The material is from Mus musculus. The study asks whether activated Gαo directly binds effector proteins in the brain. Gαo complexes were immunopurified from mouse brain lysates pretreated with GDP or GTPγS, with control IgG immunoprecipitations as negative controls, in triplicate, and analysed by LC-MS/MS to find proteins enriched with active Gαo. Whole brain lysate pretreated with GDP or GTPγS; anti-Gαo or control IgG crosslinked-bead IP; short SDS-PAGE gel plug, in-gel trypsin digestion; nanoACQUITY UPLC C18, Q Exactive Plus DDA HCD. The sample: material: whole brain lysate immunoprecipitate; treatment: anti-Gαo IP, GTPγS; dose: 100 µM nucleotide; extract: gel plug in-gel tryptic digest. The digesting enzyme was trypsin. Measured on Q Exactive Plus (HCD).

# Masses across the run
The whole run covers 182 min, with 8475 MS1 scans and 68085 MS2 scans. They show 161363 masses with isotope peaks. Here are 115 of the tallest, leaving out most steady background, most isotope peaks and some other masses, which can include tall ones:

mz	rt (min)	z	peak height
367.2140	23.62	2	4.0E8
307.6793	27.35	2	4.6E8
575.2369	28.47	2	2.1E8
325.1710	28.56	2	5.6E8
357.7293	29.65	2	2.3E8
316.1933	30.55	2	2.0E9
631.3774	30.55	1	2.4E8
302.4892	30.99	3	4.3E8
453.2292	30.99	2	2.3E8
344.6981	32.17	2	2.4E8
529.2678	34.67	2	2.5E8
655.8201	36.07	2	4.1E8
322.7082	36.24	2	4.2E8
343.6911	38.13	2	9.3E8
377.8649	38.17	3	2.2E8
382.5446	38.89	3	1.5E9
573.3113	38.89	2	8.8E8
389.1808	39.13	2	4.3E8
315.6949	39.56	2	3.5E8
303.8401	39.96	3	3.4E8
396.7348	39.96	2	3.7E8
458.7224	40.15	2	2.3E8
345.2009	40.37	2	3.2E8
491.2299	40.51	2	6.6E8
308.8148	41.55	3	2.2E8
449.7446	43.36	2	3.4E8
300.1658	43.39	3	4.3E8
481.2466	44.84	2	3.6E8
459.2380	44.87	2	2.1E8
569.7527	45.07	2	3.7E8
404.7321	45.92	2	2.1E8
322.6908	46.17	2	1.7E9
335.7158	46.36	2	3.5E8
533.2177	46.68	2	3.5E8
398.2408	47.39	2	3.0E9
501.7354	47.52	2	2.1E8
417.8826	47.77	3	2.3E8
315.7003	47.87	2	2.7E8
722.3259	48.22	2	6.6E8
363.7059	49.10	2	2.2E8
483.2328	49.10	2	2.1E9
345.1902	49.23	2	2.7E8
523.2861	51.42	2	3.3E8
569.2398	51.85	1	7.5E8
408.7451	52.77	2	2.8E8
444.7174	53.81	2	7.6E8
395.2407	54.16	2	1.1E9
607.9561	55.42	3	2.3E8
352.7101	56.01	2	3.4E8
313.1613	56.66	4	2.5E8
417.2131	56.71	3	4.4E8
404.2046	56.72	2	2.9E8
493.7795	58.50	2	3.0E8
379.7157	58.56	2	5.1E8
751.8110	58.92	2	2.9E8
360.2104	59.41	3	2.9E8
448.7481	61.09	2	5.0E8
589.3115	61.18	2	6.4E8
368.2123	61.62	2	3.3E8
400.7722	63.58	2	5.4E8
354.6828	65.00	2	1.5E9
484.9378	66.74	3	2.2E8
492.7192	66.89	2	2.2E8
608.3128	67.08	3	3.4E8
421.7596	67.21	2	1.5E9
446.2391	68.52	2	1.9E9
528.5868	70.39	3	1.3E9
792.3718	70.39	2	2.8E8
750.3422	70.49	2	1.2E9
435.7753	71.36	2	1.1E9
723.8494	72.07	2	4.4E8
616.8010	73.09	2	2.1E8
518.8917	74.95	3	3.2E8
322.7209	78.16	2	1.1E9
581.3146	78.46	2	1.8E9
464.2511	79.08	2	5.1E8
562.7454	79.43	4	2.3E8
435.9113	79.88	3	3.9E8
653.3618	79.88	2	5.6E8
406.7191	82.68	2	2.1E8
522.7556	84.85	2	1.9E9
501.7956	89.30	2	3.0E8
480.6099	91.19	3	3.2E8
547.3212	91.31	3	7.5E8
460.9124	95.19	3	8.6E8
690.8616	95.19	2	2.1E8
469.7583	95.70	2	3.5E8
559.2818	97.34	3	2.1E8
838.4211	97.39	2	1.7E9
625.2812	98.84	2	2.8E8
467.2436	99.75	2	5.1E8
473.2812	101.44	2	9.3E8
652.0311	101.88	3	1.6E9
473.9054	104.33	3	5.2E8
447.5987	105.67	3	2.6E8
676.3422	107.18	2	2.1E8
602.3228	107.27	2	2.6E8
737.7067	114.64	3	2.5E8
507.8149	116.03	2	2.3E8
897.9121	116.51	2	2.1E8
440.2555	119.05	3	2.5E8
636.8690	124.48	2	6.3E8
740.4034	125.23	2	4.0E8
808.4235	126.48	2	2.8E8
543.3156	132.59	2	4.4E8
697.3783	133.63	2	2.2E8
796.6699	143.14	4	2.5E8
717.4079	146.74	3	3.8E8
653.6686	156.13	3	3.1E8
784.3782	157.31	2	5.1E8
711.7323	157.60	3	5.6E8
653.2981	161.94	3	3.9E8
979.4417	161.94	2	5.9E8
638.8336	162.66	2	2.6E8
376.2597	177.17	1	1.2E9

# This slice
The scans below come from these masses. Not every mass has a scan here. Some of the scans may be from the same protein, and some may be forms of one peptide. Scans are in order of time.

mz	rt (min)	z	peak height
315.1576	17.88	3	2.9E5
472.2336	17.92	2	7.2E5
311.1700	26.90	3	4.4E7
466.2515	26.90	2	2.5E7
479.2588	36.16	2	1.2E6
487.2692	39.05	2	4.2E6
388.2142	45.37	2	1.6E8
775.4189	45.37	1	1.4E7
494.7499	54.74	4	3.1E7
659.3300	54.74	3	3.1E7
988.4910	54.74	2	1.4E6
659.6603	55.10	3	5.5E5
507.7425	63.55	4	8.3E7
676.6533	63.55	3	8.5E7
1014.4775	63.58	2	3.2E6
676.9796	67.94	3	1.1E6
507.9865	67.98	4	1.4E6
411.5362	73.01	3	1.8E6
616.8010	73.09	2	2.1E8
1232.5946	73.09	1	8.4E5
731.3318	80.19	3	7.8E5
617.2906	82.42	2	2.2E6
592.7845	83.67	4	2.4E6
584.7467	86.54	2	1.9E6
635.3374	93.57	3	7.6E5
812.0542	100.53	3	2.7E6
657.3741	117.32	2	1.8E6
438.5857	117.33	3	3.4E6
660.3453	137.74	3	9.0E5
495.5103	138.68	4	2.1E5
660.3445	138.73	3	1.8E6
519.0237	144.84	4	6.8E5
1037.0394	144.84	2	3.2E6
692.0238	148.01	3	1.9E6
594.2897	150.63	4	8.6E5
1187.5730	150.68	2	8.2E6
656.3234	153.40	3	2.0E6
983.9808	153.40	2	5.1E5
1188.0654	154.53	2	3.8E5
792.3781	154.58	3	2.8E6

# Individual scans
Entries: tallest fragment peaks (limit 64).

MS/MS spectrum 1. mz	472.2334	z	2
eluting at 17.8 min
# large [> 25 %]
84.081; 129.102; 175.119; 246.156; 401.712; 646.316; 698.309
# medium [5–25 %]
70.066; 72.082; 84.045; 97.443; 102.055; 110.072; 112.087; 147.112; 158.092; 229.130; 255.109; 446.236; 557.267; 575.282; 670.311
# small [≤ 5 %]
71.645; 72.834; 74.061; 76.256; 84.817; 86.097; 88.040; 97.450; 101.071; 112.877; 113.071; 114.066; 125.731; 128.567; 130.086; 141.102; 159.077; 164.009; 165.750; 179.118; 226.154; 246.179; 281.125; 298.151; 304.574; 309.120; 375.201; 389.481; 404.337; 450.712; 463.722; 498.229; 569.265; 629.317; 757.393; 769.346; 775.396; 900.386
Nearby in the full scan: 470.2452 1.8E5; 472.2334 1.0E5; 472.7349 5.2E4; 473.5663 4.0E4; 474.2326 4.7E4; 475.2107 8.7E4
Ion assignments: immonium E-H2O 84.05, immonium D 88.04, immonium E 102.06, immonium R-NH3 112.09, y1-NH3 158.09, y1 175.12, y2-NH3 229.13, y2 246.16, b2-NH3 281.13, b2 298.15, y3 375.20, y7^2 401.71, y4 446.24, prec-NH3^2 463.72, b4 498.23, y5-H2O 557.27, b5 569.27, y5 575.28, y6 646.32, a6 670.31, b6 698.31, b7 769.35
Plausible peptides:
#1 [Delta:H(2)C(2)]-DRAEAEAR	85%
From: Myosin-10 (Myh10, Q61879) (or a close relative)

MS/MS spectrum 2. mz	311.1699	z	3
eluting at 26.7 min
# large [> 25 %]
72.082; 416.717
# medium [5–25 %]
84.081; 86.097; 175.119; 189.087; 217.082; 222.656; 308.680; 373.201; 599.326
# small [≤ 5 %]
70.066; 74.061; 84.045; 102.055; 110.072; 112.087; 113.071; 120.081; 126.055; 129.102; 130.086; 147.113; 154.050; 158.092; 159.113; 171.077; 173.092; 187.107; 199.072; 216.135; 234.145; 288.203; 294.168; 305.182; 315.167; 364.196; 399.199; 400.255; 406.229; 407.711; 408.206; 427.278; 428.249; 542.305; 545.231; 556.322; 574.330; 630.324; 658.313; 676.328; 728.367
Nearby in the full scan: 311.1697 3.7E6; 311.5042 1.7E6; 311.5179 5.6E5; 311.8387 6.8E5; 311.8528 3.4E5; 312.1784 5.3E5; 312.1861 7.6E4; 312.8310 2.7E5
Ion assignments: immonium V 72.08, immonium E-H2O 84.05, immonium L/I 86.10, immonium E 102.06, immonium R-NH3 112.09, y1-NH3 158.09, a2 159.11, y1 175.12, b2 187.11, int(SE-CO) 189.09, int(SE-H2O) 199.07, int(SE) 217.08, y3^2 222.66, y2 288.20, y5^2 308.68, y6-H2O^2 364.20, y6^2 373.20, y7-H2O^2 407.71, y7-NH3^2 408.21, y7^2 416.72, y3-NH3 427.28, y4-NH3 542.31, y5-NH3 599.33, y6-NH3 728.37
Plausible peptides:
#1 VSEGDRLR	99%
From: Myosin-10 (Myh10, Q61879)
Probable co-eluting peptide: KGELVTASK, 3+, precursor 311.52. Ions: y1 147.11, y2 234.15, y3 305.18, b3 315.17, y4 406.23, b4 428.25

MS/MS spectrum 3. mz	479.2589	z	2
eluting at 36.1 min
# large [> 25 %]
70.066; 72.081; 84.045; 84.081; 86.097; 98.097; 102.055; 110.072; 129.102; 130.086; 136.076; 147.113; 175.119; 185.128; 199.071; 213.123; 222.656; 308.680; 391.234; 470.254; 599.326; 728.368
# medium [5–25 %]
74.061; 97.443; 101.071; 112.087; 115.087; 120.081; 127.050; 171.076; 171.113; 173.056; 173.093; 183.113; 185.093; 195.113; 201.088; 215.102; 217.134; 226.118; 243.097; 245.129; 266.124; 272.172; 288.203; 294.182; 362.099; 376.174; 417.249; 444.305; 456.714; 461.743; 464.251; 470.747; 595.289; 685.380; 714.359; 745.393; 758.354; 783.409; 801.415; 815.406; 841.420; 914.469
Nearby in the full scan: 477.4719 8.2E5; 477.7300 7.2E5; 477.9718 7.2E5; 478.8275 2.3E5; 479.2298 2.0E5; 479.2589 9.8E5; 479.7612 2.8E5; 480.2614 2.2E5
Against scan 2, this peptide measures about 26.02 Da heavier. Recurring here: scan 2's y1, y2 and y5^2. Moved by the same mass: that scan's b2 to 213.12.
Ion assignments: immonium V 72.08, immonium E-H2O 84.05, immonium L/I 86.10, a1 98.10, immonium E 102.06, immonium R-NH3 112.09, y1 175.12, a2 185.13, b2-H2O 195.11, b2 213.12, y2 288.20, y5^2 308.68, y3 444.31, prec-H2O^2 470.25, prec-NH3^2 470.75, y5-NH3 599.33, y6-NH3 728.37, y6 745.39, y7-NH3 815.41
Plausible peptides:
#1 [Delta:H(2)C(2)]-VSEGDRLR	85%
From: Myosin-10 (Myh10, Q61879)

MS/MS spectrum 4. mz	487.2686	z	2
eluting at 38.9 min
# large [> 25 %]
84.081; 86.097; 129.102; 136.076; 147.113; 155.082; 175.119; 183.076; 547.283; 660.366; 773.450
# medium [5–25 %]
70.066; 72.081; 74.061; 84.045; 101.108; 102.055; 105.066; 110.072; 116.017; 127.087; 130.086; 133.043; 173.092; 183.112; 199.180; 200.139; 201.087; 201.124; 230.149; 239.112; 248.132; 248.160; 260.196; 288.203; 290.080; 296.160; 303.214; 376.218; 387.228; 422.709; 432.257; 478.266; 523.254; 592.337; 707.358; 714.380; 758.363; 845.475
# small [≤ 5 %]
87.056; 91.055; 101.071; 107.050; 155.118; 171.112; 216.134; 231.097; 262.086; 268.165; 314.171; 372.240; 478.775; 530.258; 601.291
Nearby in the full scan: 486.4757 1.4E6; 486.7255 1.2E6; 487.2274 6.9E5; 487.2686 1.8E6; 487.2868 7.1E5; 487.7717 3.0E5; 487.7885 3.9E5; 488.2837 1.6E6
Ion assignments: immonium E-H2O 84.05, immonium K-NH3 84.08, immonium L/I 86.10, immonium K 101.11, a1 102.06, a2 173.09, y1 175.12, b2-H2O 183.08, b2 201.09, b3-H2O 296.16, y2 303.21, b3 314.17, y6^2 387.23, y3 432.26, prec-H2O^2 478.27, y4-NH3 530.26, y4 547.28, y5 660.37, y6 773.45
Plausible peptides:
#1 [Acetyl]-SALLDEKR	80%
From: Myosin-10 (Myh10, Q61879), if the peptide is right

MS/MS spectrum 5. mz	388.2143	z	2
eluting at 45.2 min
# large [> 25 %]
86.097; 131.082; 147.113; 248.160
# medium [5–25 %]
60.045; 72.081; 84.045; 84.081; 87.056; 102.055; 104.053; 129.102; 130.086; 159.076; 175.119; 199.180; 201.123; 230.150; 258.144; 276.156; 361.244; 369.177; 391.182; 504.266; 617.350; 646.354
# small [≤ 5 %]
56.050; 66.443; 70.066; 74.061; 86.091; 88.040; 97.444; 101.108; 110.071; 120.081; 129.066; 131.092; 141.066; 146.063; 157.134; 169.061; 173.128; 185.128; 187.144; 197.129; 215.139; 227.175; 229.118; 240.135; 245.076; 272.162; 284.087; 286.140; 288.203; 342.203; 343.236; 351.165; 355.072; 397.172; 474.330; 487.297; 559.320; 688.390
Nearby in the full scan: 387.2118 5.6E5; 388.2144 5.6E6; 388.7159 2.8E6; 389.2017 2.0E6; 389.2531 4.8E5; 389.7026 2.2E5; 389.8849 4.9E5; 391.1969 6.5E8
Ion assignments: a1 60.05, immonium E-H2O 84.05, immonium K-NH3 84.08, immonium L/I 86.10, immonium D 88.04, immonium K 101.11, immonium E 102.06, y1-H2O 129.10, y1-NH3 130.09, a2 131.08, y1-NH3 iso1 131.09, b2-H2O 141.07, y1 147.11, int(AL-CO) 157.13, b2 159.08, int(AL) 185.13, int(LL-CO) 199.18, int(LD-CO) 201.12, int(LL) 227.18, int(LD) 229.12, int(DE) 245.08, y2-H2O 258.14, b3 272.16, y2 276.16, int(LLD) 342.20, y3 391.18, y4 504.27, y5 617.35, y6 688.39
Plausible peptides:
#1 SALLDEK	99%
From: Myosin-10 (Myh10, Q61879)

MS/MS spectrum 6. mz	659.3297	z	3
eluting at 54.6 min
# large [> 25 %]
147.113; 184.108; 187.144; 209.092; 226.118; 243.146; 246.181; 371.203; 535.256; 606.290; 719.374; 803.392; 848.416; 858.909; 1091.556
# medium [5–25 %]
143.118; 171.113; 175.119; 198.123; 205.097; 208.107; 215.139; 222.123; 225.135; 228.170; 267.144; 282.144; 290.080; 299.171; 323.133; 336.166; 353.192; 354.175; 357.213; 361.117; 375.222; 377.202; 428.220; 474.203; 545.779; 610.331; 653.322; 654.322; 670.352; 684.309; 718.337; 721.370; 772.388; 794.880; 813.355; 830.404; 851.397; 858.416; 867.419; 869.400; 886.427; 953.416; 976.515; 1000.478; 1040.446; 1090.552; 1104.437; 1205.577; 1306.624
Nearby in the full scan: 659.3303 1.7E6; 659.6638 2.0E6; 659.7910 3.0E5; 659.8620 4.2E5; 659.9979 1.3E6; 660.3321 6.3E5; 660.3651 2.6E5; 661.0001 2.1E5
Ion assignments: int(GL-CO) 143.12, y1 147.11, int(GL) 171.11, b2-H2O 225.14, b2-NH3 226.12, y2-H2O 228.17, b2 243.15, y2 246.18, int(C[Carbamidomethyl]E) 290.08, int(QGL) 299.17, b3-H2O 353.19, b3-NH3 354.18, y3-H2O 357.21, int(AC[Carbamidomethyl]E) 361.12, b3 371.20, y3 375.22, b7-H2O^2 377.20, b4 428.22, int(ELAC[Carbamidomethyl]) 474.20, y4 535.26, y9^2 545.78, y5 606.29, prec-H2O^3 653.32, b6 670.35, y12^2 718.34, y6 719.37, b13^2 721.37, y14-NH3^2 794.88, y14^2 803.39, y7-H2O 830.40, y7 848.42, y15-H2O^2 858.42, y15-NH3^2 858.91, y15^2 867.42, b8-NH3 869.40, b8 886.43, y8 976.52, b9 1000.48, y9 1090.55, y10 1205.58, y11 1306.62
Plausible peptides:
#1 NKQGLETDNKELAC[Carbamidomethyl]EVK	99%
From: Myosin-10 (Myh10, Q61879)

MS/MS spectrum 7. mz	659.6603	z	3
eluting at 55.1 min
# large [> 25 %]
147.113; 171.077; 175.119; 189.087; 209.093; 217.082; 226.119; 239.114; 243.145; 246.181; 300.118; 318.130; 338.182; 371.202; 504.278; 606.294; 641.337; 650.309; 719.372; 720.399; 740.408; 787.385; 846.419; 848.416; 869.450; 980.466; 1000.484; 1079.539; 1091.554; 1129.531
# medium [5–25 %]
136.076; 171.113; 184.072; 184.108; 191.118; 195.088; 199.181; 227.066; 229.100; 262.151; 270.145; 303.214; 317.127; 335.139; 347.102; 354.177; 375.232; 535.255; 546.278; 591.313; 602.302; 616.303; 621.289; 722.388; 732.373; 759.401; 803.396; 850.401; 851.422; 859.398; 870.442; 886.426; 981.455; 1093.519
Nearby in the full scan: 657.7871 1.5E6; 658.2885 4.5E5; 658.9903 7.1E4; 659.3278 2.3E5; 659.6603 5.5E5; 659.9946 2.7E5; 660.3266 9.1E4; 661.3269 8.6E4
Ion assignments: y1 147.11, b2-NH3 226.12, b2 243.15, y2 246.18, b5-H2O^2 262.15, b3-NH3 354.18, b3 371.20, y4 535.26, y5 606.29, y6 719.37, y14^2 803.40, y7 848.42, b8 886.43, b9 1000.48
Plausible peptides:
#1 NKQGLETDNKELAC[Carbamidomethyl]EVK picked at isotope +1	45%
#2 NKQGLETDN[Deamidated]KELAC[Carbamidomethyl]EVK	40%
Deamidation and a 13C precursor both add about 1 Da.
From: Myosin-10 (Myh10, Q61879)

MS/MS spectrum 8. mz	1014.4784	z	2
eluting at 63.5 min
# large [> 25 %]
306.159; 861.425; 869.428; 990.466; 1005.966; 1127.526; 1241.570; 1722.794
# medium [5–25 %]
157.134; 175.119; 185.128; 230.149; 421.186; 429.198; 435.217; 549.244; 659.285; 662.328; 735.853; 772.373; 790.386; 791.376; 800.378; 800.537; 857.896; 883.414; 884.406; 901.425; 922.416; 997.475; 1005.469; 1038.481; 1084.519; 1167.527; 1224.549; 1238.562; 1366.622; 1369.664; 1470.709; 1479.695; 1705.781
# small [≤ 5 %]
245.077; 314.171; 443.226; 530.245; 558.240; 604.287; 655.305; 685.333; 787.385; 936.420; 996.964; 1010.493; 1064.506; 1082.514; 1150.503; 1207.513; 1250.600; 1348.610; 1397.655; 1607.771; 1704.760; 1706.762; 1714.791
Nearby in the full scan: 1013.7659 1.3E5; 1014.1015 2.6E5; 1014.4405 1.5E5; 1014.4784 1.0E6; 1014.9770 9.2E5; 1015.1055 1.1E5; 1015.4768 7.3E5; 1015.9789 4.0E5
Ion assignments: a2 157.13, y1 175.12, b2 185.13, int(TK) 230.15, int(ED) 245.08, y2 306.16, b3 314.17, y3 421.19, b4 429.20, a5 530.25, y4 549.24, b5 558.24, b6 659.29, y5 662.33, y11^2 685.33, y12^2 735.85, y6-H2O 772.37, b7 787.39, y6 790.39, y13-H2O^2 791.38, y13^2 800.38, y14^2 857.90, y7 861.43, b8-H2O 883.41, b8-NH3 884.41, b8 901.43, y15^2 922.42, y8 990.47, prec-H2O^2 1005.47, prec-NH3^2 1005.97, a9 1010.49, b9 1038.48, y9 1127.53, b10-NH3 1150.50, b10 1167.53, y10-NH3 1224.55, b11 1238.56, y10 1241.57, b12-H2O 1348.61, b12 1366.62, y11 1369.66, y12 1470.71, b13 1479.70, b14 1607.77, y14 1714.79, b15 1722.79
Plausible peptides:
#1 ALEDETKNHEAQIQDMR	99%
From: Myosin-10 (Myh10, Q61879)

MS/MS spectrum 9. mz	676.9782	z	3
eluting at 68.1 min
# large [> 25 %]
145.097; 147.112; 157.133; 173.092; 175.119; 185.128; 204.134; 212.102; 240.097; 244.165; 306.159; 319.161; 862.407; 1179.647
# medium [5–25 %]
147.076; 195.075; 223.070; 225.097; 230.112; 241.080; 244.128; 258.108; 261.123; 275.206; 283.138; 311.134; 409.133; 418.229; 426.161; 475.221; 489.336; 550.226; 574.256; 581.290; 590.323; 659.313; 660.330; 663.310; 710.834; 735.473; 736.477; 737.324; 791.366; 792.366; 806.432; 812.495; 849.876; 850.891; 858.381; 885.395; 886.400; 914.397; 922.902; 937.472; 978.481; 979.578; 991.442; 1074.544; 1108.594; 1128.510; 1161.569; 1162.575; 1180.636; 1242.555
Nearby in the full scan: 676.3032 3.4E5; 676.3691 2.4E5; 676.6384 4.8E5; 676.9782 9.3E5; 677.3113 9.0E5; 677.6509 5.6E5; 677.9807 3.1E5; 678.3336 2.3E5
Against scan 8, the neutral mass is about 0.97 Da heavier. The peaks in common include scan 8's b2, y1 and y2. Shifted by that mass: that scan's y4 to 550.23, y5 to 663.31, y6 to 791.37, y7 to 862.41, y8 to 991.44.
Ion assignments: a2 157.13, y1 175.12, b2 185.13, y2 306.16, y4 550.23, y5 663.31, y6 791.37, y13-NH3^2 792.37, y14-NH3^2 849.88, y14^2 858.38, y7 862.41, y15-NH3^2 914.40, y15^2 922.90, y8 991.44, y9 1128.51, y10 1242.56
Plausible peptides:
#1 ALEDETKNHEAQIQ[Deamidated]DMR	95%
From: Myosin-10 (Myh10, Q61879)

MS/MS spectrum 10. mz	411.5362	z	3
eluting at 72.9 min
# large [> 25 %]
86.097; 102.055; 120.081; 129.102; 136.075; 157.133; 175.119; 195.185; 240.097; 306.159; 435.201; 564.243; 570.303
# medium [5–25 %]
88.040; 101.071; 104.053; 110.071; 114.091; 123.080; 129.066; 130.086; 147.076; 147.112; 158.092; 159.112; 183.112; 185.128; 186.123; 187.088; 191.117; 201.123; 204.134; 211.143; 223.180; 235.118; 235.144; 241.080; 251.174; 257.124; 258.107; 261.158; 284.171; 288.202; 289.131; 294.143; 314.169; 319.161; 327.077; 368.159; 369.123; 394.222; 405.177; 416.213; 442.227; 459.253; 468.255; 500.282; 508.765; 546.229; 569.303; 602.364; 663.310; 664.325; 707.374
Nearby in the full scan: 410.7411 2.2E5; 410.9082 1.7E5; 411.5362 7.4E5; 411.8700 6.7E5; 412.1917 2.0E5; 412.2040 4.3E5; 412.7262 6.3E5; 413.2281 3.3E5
Ion assignments: immonium L/I 86.10, immonium Q 101.07, immonium E 102.06, immonium M 104.05, a2 157.13, y1-NH3 158.09, y1 175.12, b2 185.13, y2-NH3 289.13, y2 306.16, b3 314.17, y3 435.20, b4 442.23, y4-H2O 546.23, y4 564.24, y5 663.31
Plausible peptides:
#1 ALEQQVEEMR	99%
From: Myosin-10 (Myh10, Q61879)

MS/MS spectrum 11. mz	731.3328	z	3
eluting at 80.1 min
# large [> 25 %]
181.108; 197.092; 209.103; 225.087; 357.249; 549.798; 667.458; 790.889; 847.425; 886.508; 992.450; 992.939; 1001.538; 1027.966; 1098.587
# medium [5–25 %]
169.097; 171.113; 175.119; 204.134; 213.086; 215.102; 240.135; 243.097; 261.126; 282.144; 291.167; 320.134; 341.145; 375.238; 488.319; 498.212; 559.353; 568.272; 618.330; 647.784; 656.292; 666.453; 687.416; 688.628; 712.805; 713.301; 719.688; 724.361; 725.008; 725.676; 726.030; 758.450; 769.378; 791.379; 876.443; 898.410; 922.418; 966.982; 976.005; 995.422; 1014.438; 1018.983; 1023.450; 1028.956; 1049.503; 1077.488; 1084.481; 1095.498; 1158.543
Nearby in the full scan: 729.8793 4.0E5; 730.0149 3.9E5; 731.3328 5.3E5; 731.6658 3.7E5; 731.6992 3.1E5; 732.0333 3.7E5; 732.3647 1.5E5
Ion assignments: no ion series assigned
Plausible peptides: unidentified

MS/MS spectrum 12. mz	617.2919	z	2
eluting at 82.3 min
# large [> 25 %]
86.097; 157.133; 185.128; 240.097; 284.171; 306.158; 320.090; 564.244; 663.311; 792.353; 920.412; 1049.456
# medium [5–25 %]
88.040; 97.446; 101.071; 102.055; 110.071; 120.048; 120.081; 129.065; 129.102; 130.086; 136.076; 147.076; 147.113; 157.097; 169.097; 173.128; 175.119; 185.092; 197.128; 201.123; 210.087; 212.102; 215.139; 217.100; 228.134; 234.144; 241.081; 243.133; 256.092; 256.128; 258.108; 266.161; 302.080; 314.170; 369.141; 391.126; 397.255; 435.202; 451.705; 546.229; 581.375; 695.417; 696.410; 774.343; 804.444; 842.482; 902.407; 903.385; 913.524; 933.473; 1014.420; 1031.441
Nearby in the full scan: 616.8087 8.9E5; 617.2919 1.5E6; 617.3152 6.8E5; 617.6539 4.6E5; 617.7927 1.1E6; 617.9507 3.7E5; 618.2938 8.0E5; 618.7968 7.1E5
Compared with scan 10, this peptide measures about 0.98 Da heavier. Recurring here: scan 10's b2, b3, y1, y2, y3, y4 and y5.
Ion assignments: immonium L/I 86.10, immonium Q 101.07, immonium E 102.06, a2 157.13, y1 175.12, b2 185.13, int(LE-CO) 215.14, int(EQ-H2O) 240.10, int(LE) 243.13, int(EQ) 258.11, y2 306.16, b3 314.17, y3 435.20, y7-H2O^2 451.71, y4-H2O 546.23, y4 564.24, y5 663.31, y6-H2O 774.34, y6 792.35, y7-H2O 902.41, y7-NH3 903.39, y7 920.41, y8-H2O 1031.44, y8 1049.46
Plausible peptides:
#1 ALEQQ[Deamidated]VEEMR	99%
From: Myosin-10 (Myh10, Q61879)

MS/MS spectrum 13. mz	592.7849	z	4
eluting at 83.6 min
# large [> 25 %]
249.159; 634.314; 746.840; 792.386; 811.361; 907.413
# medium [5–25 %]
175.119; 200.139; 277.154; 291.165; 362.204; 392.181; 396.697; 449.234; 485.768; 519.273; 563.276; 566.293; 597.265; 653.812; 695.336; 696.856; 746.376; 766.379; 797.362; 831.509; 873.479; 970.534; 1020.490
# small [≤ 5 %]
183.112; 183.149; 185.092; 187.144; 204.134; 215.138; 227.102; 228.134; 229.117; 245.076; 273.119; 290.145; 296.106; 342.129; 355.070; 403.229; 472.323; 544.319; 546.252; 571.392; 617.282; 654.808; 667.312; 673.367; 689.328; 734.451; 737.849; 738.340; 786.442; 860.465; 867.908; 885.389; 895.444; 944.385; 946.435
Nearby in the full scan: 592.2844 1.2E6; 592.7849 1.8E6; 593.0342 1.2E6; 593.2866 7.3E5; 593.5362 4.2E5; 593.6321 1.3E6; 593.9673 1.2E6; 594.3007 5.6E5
Ion assignments: y2 204.13, int(ANS) 273.12, y3 291.17, y4 362.20, y5 449.23, y6-NH3 546.25, y6 563.28, b9^2 597.27, y7-NH3 617.28, y7 634.31, b10^2 653.81, b11^2 689.33, b12^2 746.84, b13^2 811.36, b14^2 867.91
Plausible peptides:
#1 [Acetyl]-RHAEQERDELADEIANSASGK	40%
From: Myosin-10 (Myh10, Q61879), if the peptide is right

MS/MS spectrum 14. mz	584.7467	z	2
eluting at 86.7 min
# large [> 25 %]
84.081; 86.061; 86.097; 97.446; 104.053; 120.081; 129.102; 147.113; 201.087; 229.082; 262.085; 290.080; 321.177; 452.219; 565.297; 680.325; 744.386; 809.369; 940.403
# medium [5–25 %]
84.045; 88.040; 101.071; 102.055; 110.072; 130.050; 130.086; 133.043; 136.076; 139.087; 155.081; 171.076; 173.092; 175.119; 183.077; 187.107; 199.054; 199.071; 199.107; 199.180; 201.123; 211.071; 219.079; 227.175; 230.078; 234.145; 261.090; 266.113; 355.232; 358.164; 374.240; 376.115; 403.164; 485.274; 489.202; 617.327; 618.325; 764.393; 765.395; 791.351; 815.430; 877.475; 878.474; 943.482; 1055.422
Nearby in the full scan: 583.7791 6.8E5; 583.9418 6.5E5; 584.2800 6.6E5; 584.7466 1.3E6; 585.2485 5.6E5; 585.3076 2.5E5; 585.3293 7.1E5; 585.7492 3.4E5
Ion assignments: immonium E-H2O 84.05, immonium K-NH3 84.08, a1 86.06, immonium L/I 86.10, immonium D 88.04, immonium E 102.06, immonium M 104.05, y1-H2O 129.10, y1-NH3 130.09, y1 147.11, a2 201.09, b2-H2O 211.07, int(MS) 219.08, b2 229.08, y2 234.15, int(ME) 261.09, y3 321.18, int(DME) 376.12, y4 452.22, int(MEDL) 489.20, y5 565.30, y6 680.33, y7-H2O 791.35, y7 809.37, y8 940.40, y9 1055.42
Plausible peptides:
#1 [Acetyl]-ADMEDLMSSK	80%
From: Myosin-10 (Myh10, Q61879), if the peptide is right

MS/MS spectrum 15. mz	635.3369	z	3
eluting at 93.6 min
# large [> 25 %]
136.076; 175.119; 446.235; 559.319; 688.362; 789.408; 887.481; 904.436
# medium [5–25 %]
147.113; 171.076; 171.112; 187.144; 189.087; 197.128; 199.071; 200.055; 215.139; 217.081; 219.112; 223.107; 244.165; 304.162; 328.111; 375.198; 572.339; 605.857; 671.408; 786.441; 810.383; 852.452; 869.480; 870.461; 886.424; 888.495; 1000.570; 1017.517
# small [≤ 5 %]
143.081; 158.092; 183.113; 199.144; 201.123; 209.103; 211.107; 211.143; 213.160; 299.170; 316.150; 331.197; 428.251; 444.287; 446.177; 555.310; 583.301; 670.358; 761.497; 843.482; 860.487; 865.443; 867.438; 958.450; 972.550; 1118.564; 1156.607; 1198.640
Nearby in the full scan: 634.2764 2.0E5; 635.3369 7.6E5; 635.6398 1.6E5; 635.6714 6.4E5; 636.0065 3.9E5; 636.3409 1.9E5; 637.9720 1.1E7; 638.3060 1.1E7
Ion assignments: int(AA) 143.08, y1-NH3 158.09, y1 175.12, int(TL-CO) 187.14, int(DT-CO) 189.09, int(TL-H2O) 197.13, int(DT-H2O) 199.07, int(TL) 215.14, int(DT) 217.08, y2 304.16, int(VDT) 316.15, b3 331.20, y3 375.20, y4 446.24, b5-NH3 555.31, y5 559.32, b5 572.34, b6 671.41, y6 688.36, b7 786.44, y7 789.41, b16^2 865.44, b8-NH3 870.46, y8-H2O 886.42, b8 887.48, y8 904.44, b9 1000.57, y9 1017.52, y10 1118.56, b11-H2O 1198.64
Plausible peptides:
#1 KTTLQVDTLN[Deamidated]TELAAER	99%
From: Myosin-10 (Myh10, Q61879)

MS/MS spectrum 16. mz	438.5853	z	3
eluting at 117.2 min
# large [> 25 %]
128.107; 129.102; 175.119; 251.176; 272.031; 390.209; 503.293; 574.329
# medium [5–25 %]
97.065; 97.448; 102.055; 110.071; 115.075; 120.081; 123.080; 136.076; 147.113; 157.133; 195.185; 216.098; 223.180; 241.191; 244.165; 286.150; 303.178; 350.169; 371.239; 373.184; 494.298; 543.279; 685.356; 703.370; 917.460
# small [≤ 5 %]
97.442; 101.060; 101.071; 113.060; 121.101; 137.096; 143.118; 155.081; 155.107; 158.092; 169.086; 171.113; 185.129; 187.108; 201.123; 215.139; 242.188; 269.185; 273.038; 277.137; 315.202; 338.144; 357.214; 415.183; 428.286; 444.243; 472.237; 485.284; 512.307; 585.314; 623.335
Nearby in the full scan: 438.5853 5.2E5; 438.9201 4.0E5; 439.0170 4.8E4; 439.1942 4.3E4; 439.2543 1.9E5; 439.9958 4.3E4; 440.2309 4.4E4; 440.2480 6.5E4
Ion assignments: immonium Q 101.07, immonium E 102.06, a1 128.11, int(AL-CO) 157.13, y1-NH3 158.09, y1 175.12, int(AL) 185.13, int(LS) 201.12, int(SQ) 216.10, a2 241.19, int(LK) 242.19, b2-H2O 251.18, b2 269.19, y2-NH3 286.15, y2 303.18, int(LKD) 357.21, y3-NH3 373.18, y3 390.21, int(DVEA) 415.18, int(KDVE) 472.24, y4-H2O 485.28, b4-H2O 494.30, y4 503.29, b4 512.31, y5 574.33, y6-H2O 685.36, y6 703.37, y8 917.46
Plausible peptides:
#1 [Acetyl]-LLKDVEALSQR	90%
From: Myosin-10 (Myh10, Q61879)

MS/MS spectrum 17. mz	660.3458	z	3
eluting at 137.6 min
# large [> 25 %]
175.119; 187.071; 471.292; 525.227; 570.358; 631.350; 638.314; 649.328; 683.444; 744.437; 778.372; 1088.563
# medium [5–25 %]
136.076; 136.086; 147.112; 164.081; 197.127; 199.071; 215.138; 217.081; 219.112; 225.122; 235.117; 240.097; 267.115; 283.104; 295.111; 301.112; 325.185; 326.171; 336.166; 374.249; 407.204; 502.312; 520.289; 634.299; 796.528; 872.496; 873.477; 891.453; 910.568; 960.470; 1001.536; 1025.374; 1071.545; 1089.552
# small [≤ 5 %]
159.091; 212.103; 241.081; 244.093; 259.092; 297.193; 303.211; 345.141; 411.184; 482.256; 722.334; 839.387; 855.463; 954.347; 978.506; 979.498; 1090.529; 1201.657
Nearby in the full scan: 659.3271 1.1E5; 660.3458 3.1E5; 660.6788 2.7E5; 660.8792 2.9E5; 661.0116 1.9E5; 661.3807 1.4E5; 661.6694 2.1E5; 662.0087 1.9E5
Ion assignments: a1 136.09, b1 164.08, y1 175.12, int(SE-H2O) 199.07, int(SE) 217.08, b2 235.12, int(EE-H2O) 241.08, int(EE) 259.09, y2 303.21, b3 336.17, int(SEQ) 345.14, y3 374.25, b4 407.20, y4 502.31, b5 520.29, y5 631.35, b6 649.33, y6 744.44, b7 778.37, y7-NH3 855.46, y7 872.50, b8 891.45, b9-H2O 960.47, y8 1001.54, y9-NH3 1071.55, y9 1088.56, y10 1201.66
Plausible peptides:
#1 [Delta:H(2)C(2)]-HATALEELSEQLEQAKR	80%
From: Myosin-10 (Myh10, Q61879), if the peptide is right

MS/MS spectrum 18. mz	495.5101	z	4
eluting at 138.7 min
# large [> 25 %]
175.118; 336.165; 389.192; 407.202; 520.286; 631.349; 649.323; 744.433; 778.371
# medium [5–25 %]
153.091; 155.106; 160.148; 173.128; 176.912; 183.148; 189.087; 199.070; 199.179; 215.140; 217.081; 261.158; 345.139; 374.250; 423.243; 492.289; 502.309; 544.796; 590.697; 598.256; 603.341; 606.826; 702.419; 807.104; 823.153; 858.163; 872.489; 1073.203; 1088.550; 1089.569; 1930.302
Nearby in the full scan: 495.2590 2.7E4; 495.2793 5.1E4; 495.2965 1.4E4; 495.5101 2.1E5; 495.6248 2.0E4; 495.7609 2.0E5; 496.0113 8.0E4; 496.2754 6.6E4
Ion assignments: y1 175.12, int(SE-CO) 189.09, int(SE-H2O) 199.07, int(SE) 217.08, b3 336.17, int(SEQ) 345.14, y3 374.25, b4-H2O 389.19, b4 407.20, a5 492.29, y4 502.31, b5 520.29, y5 631.35, b6 649.32, y6 744.43, b7 778.37, y7 872.49
Plausible peptides:
#1 [Delta:H(2)C(2)]-HATALEELSEQLEQAKR	90%
From: Myosin-10 (Myh10, Q61879)

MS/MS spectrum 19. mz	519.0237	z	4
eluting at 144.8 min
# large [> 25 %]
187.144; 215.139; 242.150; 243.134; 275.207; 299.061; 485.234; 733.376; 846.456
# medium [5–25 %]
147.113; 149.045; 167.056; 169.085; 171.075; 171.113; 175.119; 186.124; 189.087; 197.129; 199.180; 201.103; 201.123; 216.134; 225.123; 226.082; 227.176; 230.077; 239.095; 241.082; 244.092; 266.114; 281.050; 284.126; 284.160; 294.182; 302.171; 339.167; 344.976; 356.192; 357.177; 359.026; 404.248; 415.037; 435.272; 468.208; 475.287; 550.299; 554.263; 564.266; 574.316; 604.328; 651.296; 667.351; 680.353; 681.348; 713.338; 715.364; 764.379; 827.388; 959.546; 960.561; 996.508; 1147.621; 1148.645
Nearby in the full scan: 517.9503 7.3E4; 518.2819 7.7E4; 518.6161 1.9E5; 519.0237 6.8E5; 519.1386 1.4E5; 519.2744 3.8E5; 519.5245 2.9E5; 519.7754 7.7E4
Ion assignments: y1 147.11, b2-NH3 225.12, b2 242.15, y2 275.21, int(STL-H2O) 284.16, int(STL) 302.17, b3-NH3 339.17, b3 356.19, int(NEL) 357.18, y3 404.25, b4-NH3 468.21, y4 475.29, b4 485.23, y10^2 574.32, y5 604.33, b6 713.34, y6-H2O 715.36, y6 733.38, b7 827.39, y7 846.46, y8 959.55, y10 1147.62
Plausible peptides:
#1 LQNELDNVSTLLEEAEKK	99%
From: Myosin-10 (Myh10, Q61879)

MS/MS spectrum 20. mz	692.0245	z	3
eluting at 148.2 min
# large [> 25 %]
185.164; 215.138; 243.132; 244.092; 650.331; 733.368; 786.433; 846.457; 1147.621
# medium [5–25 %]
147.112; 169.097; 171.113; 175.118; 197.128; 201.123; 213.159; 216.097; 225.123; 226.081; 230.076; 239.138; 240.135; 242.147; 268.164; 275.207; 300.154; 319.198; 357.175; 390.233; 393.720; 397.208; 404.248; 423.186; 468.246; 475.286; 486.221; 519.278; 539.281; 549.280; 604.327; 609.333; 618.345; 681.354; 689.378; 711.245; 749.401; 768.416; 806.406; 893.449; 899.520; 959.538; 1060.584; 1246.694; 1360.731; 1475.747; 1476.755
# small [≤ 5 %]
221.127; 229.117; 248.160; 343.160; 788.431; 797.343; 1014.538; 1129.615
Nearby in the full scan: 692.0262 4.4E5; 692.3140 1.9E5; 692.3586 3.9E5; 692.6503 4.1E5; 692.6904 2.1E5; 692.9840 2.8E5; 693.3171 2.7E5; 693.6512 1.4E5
Compared with scan 19, this peptide measures about 0.99 Da heavier. The peaks in common include scan 19's y2, y3, y4, y5, y6, y7, y8 and y10. Moved by the same mass: that scan's b2 to 243.13, b3 to 357.18, b4 to 486.22.
Ion assignments: y1 147.11, a2 215.14, b2-H2O 225.12, b2 243.13, y2 275.21, int(LDN) 343.16, b3 357.18, y3 404.25, y4 475.29, b4 486.22, y5 604.33, y6 733.37, y7 846.46, y8 959.54, y9 1060.58, y10-H2O 1129.62, y10 1147.62, y11 1246.69, y12 1360.73, y13 1475.75, y13 iso1 1476.76
Plausible peptides:
#1 LQ[Deamidated]NELDNVSTLLEEAEKK	55%
#2 LQN[Deamidated]ELDNVSTLLEEAEKK	45%
Too few site-determining ions to place the modification firmly.
From: Myosin-10 (Myh10, Q61879)

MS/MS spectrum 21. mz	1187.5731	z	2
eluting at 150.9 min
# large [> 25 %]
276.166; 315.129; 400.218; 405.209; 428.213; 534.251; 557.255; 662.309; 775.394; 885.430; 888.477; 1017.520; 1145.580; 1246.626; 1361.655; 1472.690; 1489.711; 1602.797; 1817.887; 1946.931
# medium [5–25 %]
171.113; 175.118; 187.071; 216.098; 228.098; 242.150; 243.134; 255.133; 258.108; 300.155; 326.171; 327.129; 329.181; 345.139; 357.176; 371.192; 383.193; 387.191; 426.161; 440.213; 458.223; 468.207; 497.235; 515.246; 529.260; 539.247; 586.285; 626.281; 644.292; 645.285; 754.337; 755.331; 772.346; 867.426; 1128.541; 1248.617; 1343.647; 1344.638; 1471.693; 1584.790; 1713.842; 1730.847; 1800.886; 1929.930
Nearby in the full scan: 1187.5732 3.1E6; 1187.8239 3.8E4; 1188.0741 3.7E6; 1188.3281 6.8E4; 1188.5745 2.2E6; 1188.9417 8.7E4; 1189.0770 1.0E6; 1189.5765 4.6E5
Ion assignments: int(GL) 171.11, y1 175.12, b2 187.07, int(SQ) 216.10, int(QL) 242.15, int(LE) 243.13, b3 258.11, y2 276.17, int(GLE) 300.16, b4 315.13, int(ESQ-H2O) 327.13, int(SQL) 329.18, int(ESQ) 345.14, int(LQD) 357.18, int(QEL) 371.19, a5 400.22, y3 405.21, b5 428.21, int(LESQ) 458.22, a6 529.26, y4 534.25, b6-H2O 539.25, b6 557.26, b7-H2O 626.28, b7 644.29, y5-NH3 645.29, y5 662.31, b8-H2O 754.34, b8 772.35, y6 775.39, b9-H2O 867.43, b9 885.43, y7 888.48, y8 1017.52, y9 1145.58, y10 1246.63, y11-H2O 1343.65, y11-NH3 1344.64, y11 1361.66, y12-H2O 1471.69, y12-NH3 1472.69, y12 1489.71, y13-H2O 1584.79, y13 1602.80, y14-NH3 1713.84, y14 1730.85, y15 1817.89, y16 1946.93
Plausible peptides:
#1 DAAGLESQLQDTQELLQEETR	99%
From: Myosin-10 (Myh10, Q61879)

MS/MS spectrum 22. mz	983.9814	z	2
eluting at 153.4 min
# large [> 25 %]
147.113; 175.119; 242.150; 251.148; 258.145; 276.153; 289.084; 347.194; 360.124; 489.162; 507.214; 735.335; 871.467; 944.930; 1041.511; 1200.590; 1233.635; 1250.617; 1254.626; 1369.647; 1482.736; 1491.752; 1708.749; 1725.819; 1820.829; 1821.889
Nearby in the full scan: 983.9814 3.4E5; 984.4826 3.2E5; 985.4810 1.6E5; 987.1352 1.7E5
Relative to scan 19, the neutral mass is about 106.12 Da lighter. Recurring here: that scan's b2 and y1. Moved by the same mass: scan 19's y10 to 1041.51 (y9 here).
Ion assignments: y1 147.11, b2 242.15, y2-H2O 258.15, y2 276.15, y3 347.19, y9 1041.51, y11 1254.63, y12 1369.65, y13 1482.74, b13 1491.75, y15 1725.82
Plausible peptides:
#1 LQNELDNVSTLLEEAEK plus a sodium ion in place of a proton (+21.982 Da), site not determined	90%
From: Myosin-10 (Myh10, Q61879)

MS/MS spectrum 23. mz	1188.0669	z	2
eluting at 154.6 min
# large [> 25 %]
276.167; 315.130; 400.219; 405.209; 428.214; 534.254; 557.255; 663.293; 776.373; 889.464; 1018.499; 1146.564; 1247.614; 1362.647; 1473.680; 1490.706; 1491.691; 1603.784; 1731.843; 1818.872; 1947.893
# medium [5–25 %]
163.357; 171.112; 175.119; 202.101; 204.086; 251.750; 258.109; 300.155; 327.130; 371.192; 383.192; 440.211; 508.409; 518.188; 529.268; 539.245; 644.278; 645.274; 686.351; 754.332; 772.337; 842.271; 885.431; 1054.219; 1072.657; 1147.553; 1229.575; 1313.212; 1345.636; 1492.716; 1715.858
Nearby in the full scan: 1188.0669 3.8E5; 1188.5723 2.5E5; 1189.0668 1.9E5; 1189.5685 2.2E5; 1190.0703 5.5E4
Compared with scan 21, this peptide measures about 0.99 Da heavier. The peaks in common include scan 21's b4, b5, b6, b9, y1, y2, y3 and y4. Moved by the same mass: scan 21's y5 to 663.29, y6 to 776.37, y7 to 889.46, y8 to 1018.50, y9 to 1146.56.
Ion assignments: int(GL) 171.11, y1 175.12, b3 258.11, y2 276.17, int(GLE) 300.16, b4 315.13, int(QEL) 371.19, a5 400.22, y3 405.21, b5 428.21, y4 534.25, b6-H2O 539.25, b6 557.26, y5 663.29, b8-H2O 754.33, y6 776.37, b9 885.43, y7 889.46, y8 1018.50, y9 1146.56, b12 1229.58, y10 1247.61, y11 1362.65, y12-NH3 1473.68, y12 1490.71, y13 1603.78, y14 1731.84, y15 1818.87, y16 1947.89
Plausible peptides:
#1 DAAGLESQLQDTQELLQ[Deamidated]EETR	99%
From: Myosin-10 (Myh10, Q61879)

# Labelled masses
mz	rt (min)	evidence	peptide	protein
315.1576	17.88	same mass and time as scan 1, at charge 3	[Delta:H(2)C(2)]-DRAEAEAR	Myh10 (or a close relative)
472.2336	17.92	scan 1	[Delta:H(2)C(2)]-DRAEAEAR	Myh10 (or a close relative)
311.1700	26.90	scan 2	VSEGDRLR	Myh10
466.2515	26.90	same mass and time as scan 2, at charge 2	VSEGDRLR	Myh10
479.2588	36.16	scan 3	[Delta:H(2)C(2)]-VSEGDRLR	Myh10
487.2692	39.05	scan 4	[Acetyl]-SALLDEKR (uncertain)	Myh10, if the peptide is right
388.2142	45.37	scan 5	SALLDEK	Myh10
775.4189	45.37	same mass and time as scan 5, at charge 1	SALLDEK	Myh10
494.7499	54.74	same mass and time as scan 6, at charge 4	NKQGLETDNKELAC[Carbamidomethyl]EVK	Myh10
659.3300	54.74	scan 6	NKQGLETDNKELAC[Carbamidomethyl]EVK	Myh10
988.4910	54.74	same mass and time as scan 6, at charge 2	NKQGLETDNKELAC[Carbamidomethyl]EVK	Myh10
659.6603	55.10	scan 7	NKQGLETDNKELAC[Carbamidomethyl]EVK picked at isotope +1 (uncertain)	Myh10
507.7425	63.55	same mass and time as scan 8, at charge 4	ALEDETKNHEAQIQDMR	Myh10
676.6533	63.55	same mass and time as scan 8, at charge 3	ALEDETKNHEAQIQDMR	Myh10
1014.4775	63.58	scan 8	ALEDETKNHEAQIQDMR	Myh10
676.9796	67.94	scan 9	ALEDETKNHEAQIQ[Deamidated]DMR	Myh10
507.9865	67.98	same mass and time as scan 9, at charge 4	ALEDETKNHEAQIQ[Deamidated]DMR	Myh10
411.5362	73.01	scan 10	ALEQQVEEMR	Myh10
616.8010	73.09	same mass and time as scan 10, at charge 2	ALEQQVEEMR	Myh10
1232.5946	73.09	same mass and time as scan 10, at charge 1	ALEQQVEEMR	Myh10
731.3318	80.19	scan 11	unassigned	-
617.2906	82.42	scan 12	ALEQQ[Deamidated]VEEMR	Myh10
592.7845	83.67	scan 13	[Acetyl]-RHAEQERDELADEIANSASGK (only a guess)	Myh10, if the peptide is right
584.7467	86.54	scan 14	[Acetyl]-ADMEDLMSSK (uncertain)	Myh10, if the peptide is right
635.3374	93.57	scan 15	KTTLQVDTLN[Deamidated]TELAAER	Myh10
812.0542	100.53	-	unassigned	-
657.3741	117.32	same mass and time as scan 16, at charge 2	[Acetyl]-LLKDVEALSQR	Myh10
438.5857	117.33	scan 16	[Acetyl]-LLKDVEALSQR	Myh10
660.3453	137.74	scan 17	[Delta:H(2)C(2)]-HATALEELSEQLEQAKR (uncertain)	Myh10, if the peptide is right
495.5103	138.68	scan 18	[Delta:H(2)C(2)]-HATALEELSEQLEQAKR	Myh10
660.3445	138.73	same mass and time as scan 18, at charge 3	[Delta:H(2)C(2)]-HATALEELSEQLEQAKR	Myh10
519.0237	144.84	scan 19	LQNELDNVSTLLEEAEKK	Myh10
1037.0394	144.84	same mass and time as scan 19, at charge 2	LQNELDNVSTLLEEAEKK	Myh10
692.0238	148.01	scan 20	LQ[Deamidated]NELDNVSTLLEEAEKK (site uncertain)	Myh10
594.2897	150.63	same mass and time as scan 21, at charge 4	DAAGLESQLQDTQELLQEETR	Myh10
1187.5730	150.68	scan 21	DAAGLESQLQDTQELLQEETR	Myh10
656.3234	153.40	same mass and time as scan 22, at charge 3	LQNELDNVSTLLEEAEK, carrying a sodium ion in place of a proton (+21.982 Da) at an undetermined site	Myh10
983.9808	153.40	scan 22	LQNELDNVSTLLEEAEK with a sodium ion in place of a proton (+21.982 Da) (unlocalised)	Myh10
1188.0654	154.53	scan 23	DAAGLESQLQDTQELLQ[Deamidated]EETR	Myh10
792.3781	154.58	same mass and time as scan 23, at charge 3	DAAGLESQLQDTQELLQ[Deamidated]EETR	Myh10

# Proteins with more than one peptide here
- Scans 1, 2, 3, 5, 6, 7, 8, 9, 10, 12, 15, 16, 18, 19, 20, 21, 22 and 23: 12 peptides of Myosin-10 (Myh10, Q61879). These scans cover residues 1182-1198, 1201-1217, 1225-1241, 1268-1275, 1285-1302, 1309-1329, 1397-1407, 1472-1479, 1536-1545, 1725-1731 and 1761-1777 of its 1976 residues. 1 of the peptides could also come from a close relative. Scans 4, 13, 14 and 17 may belong here too.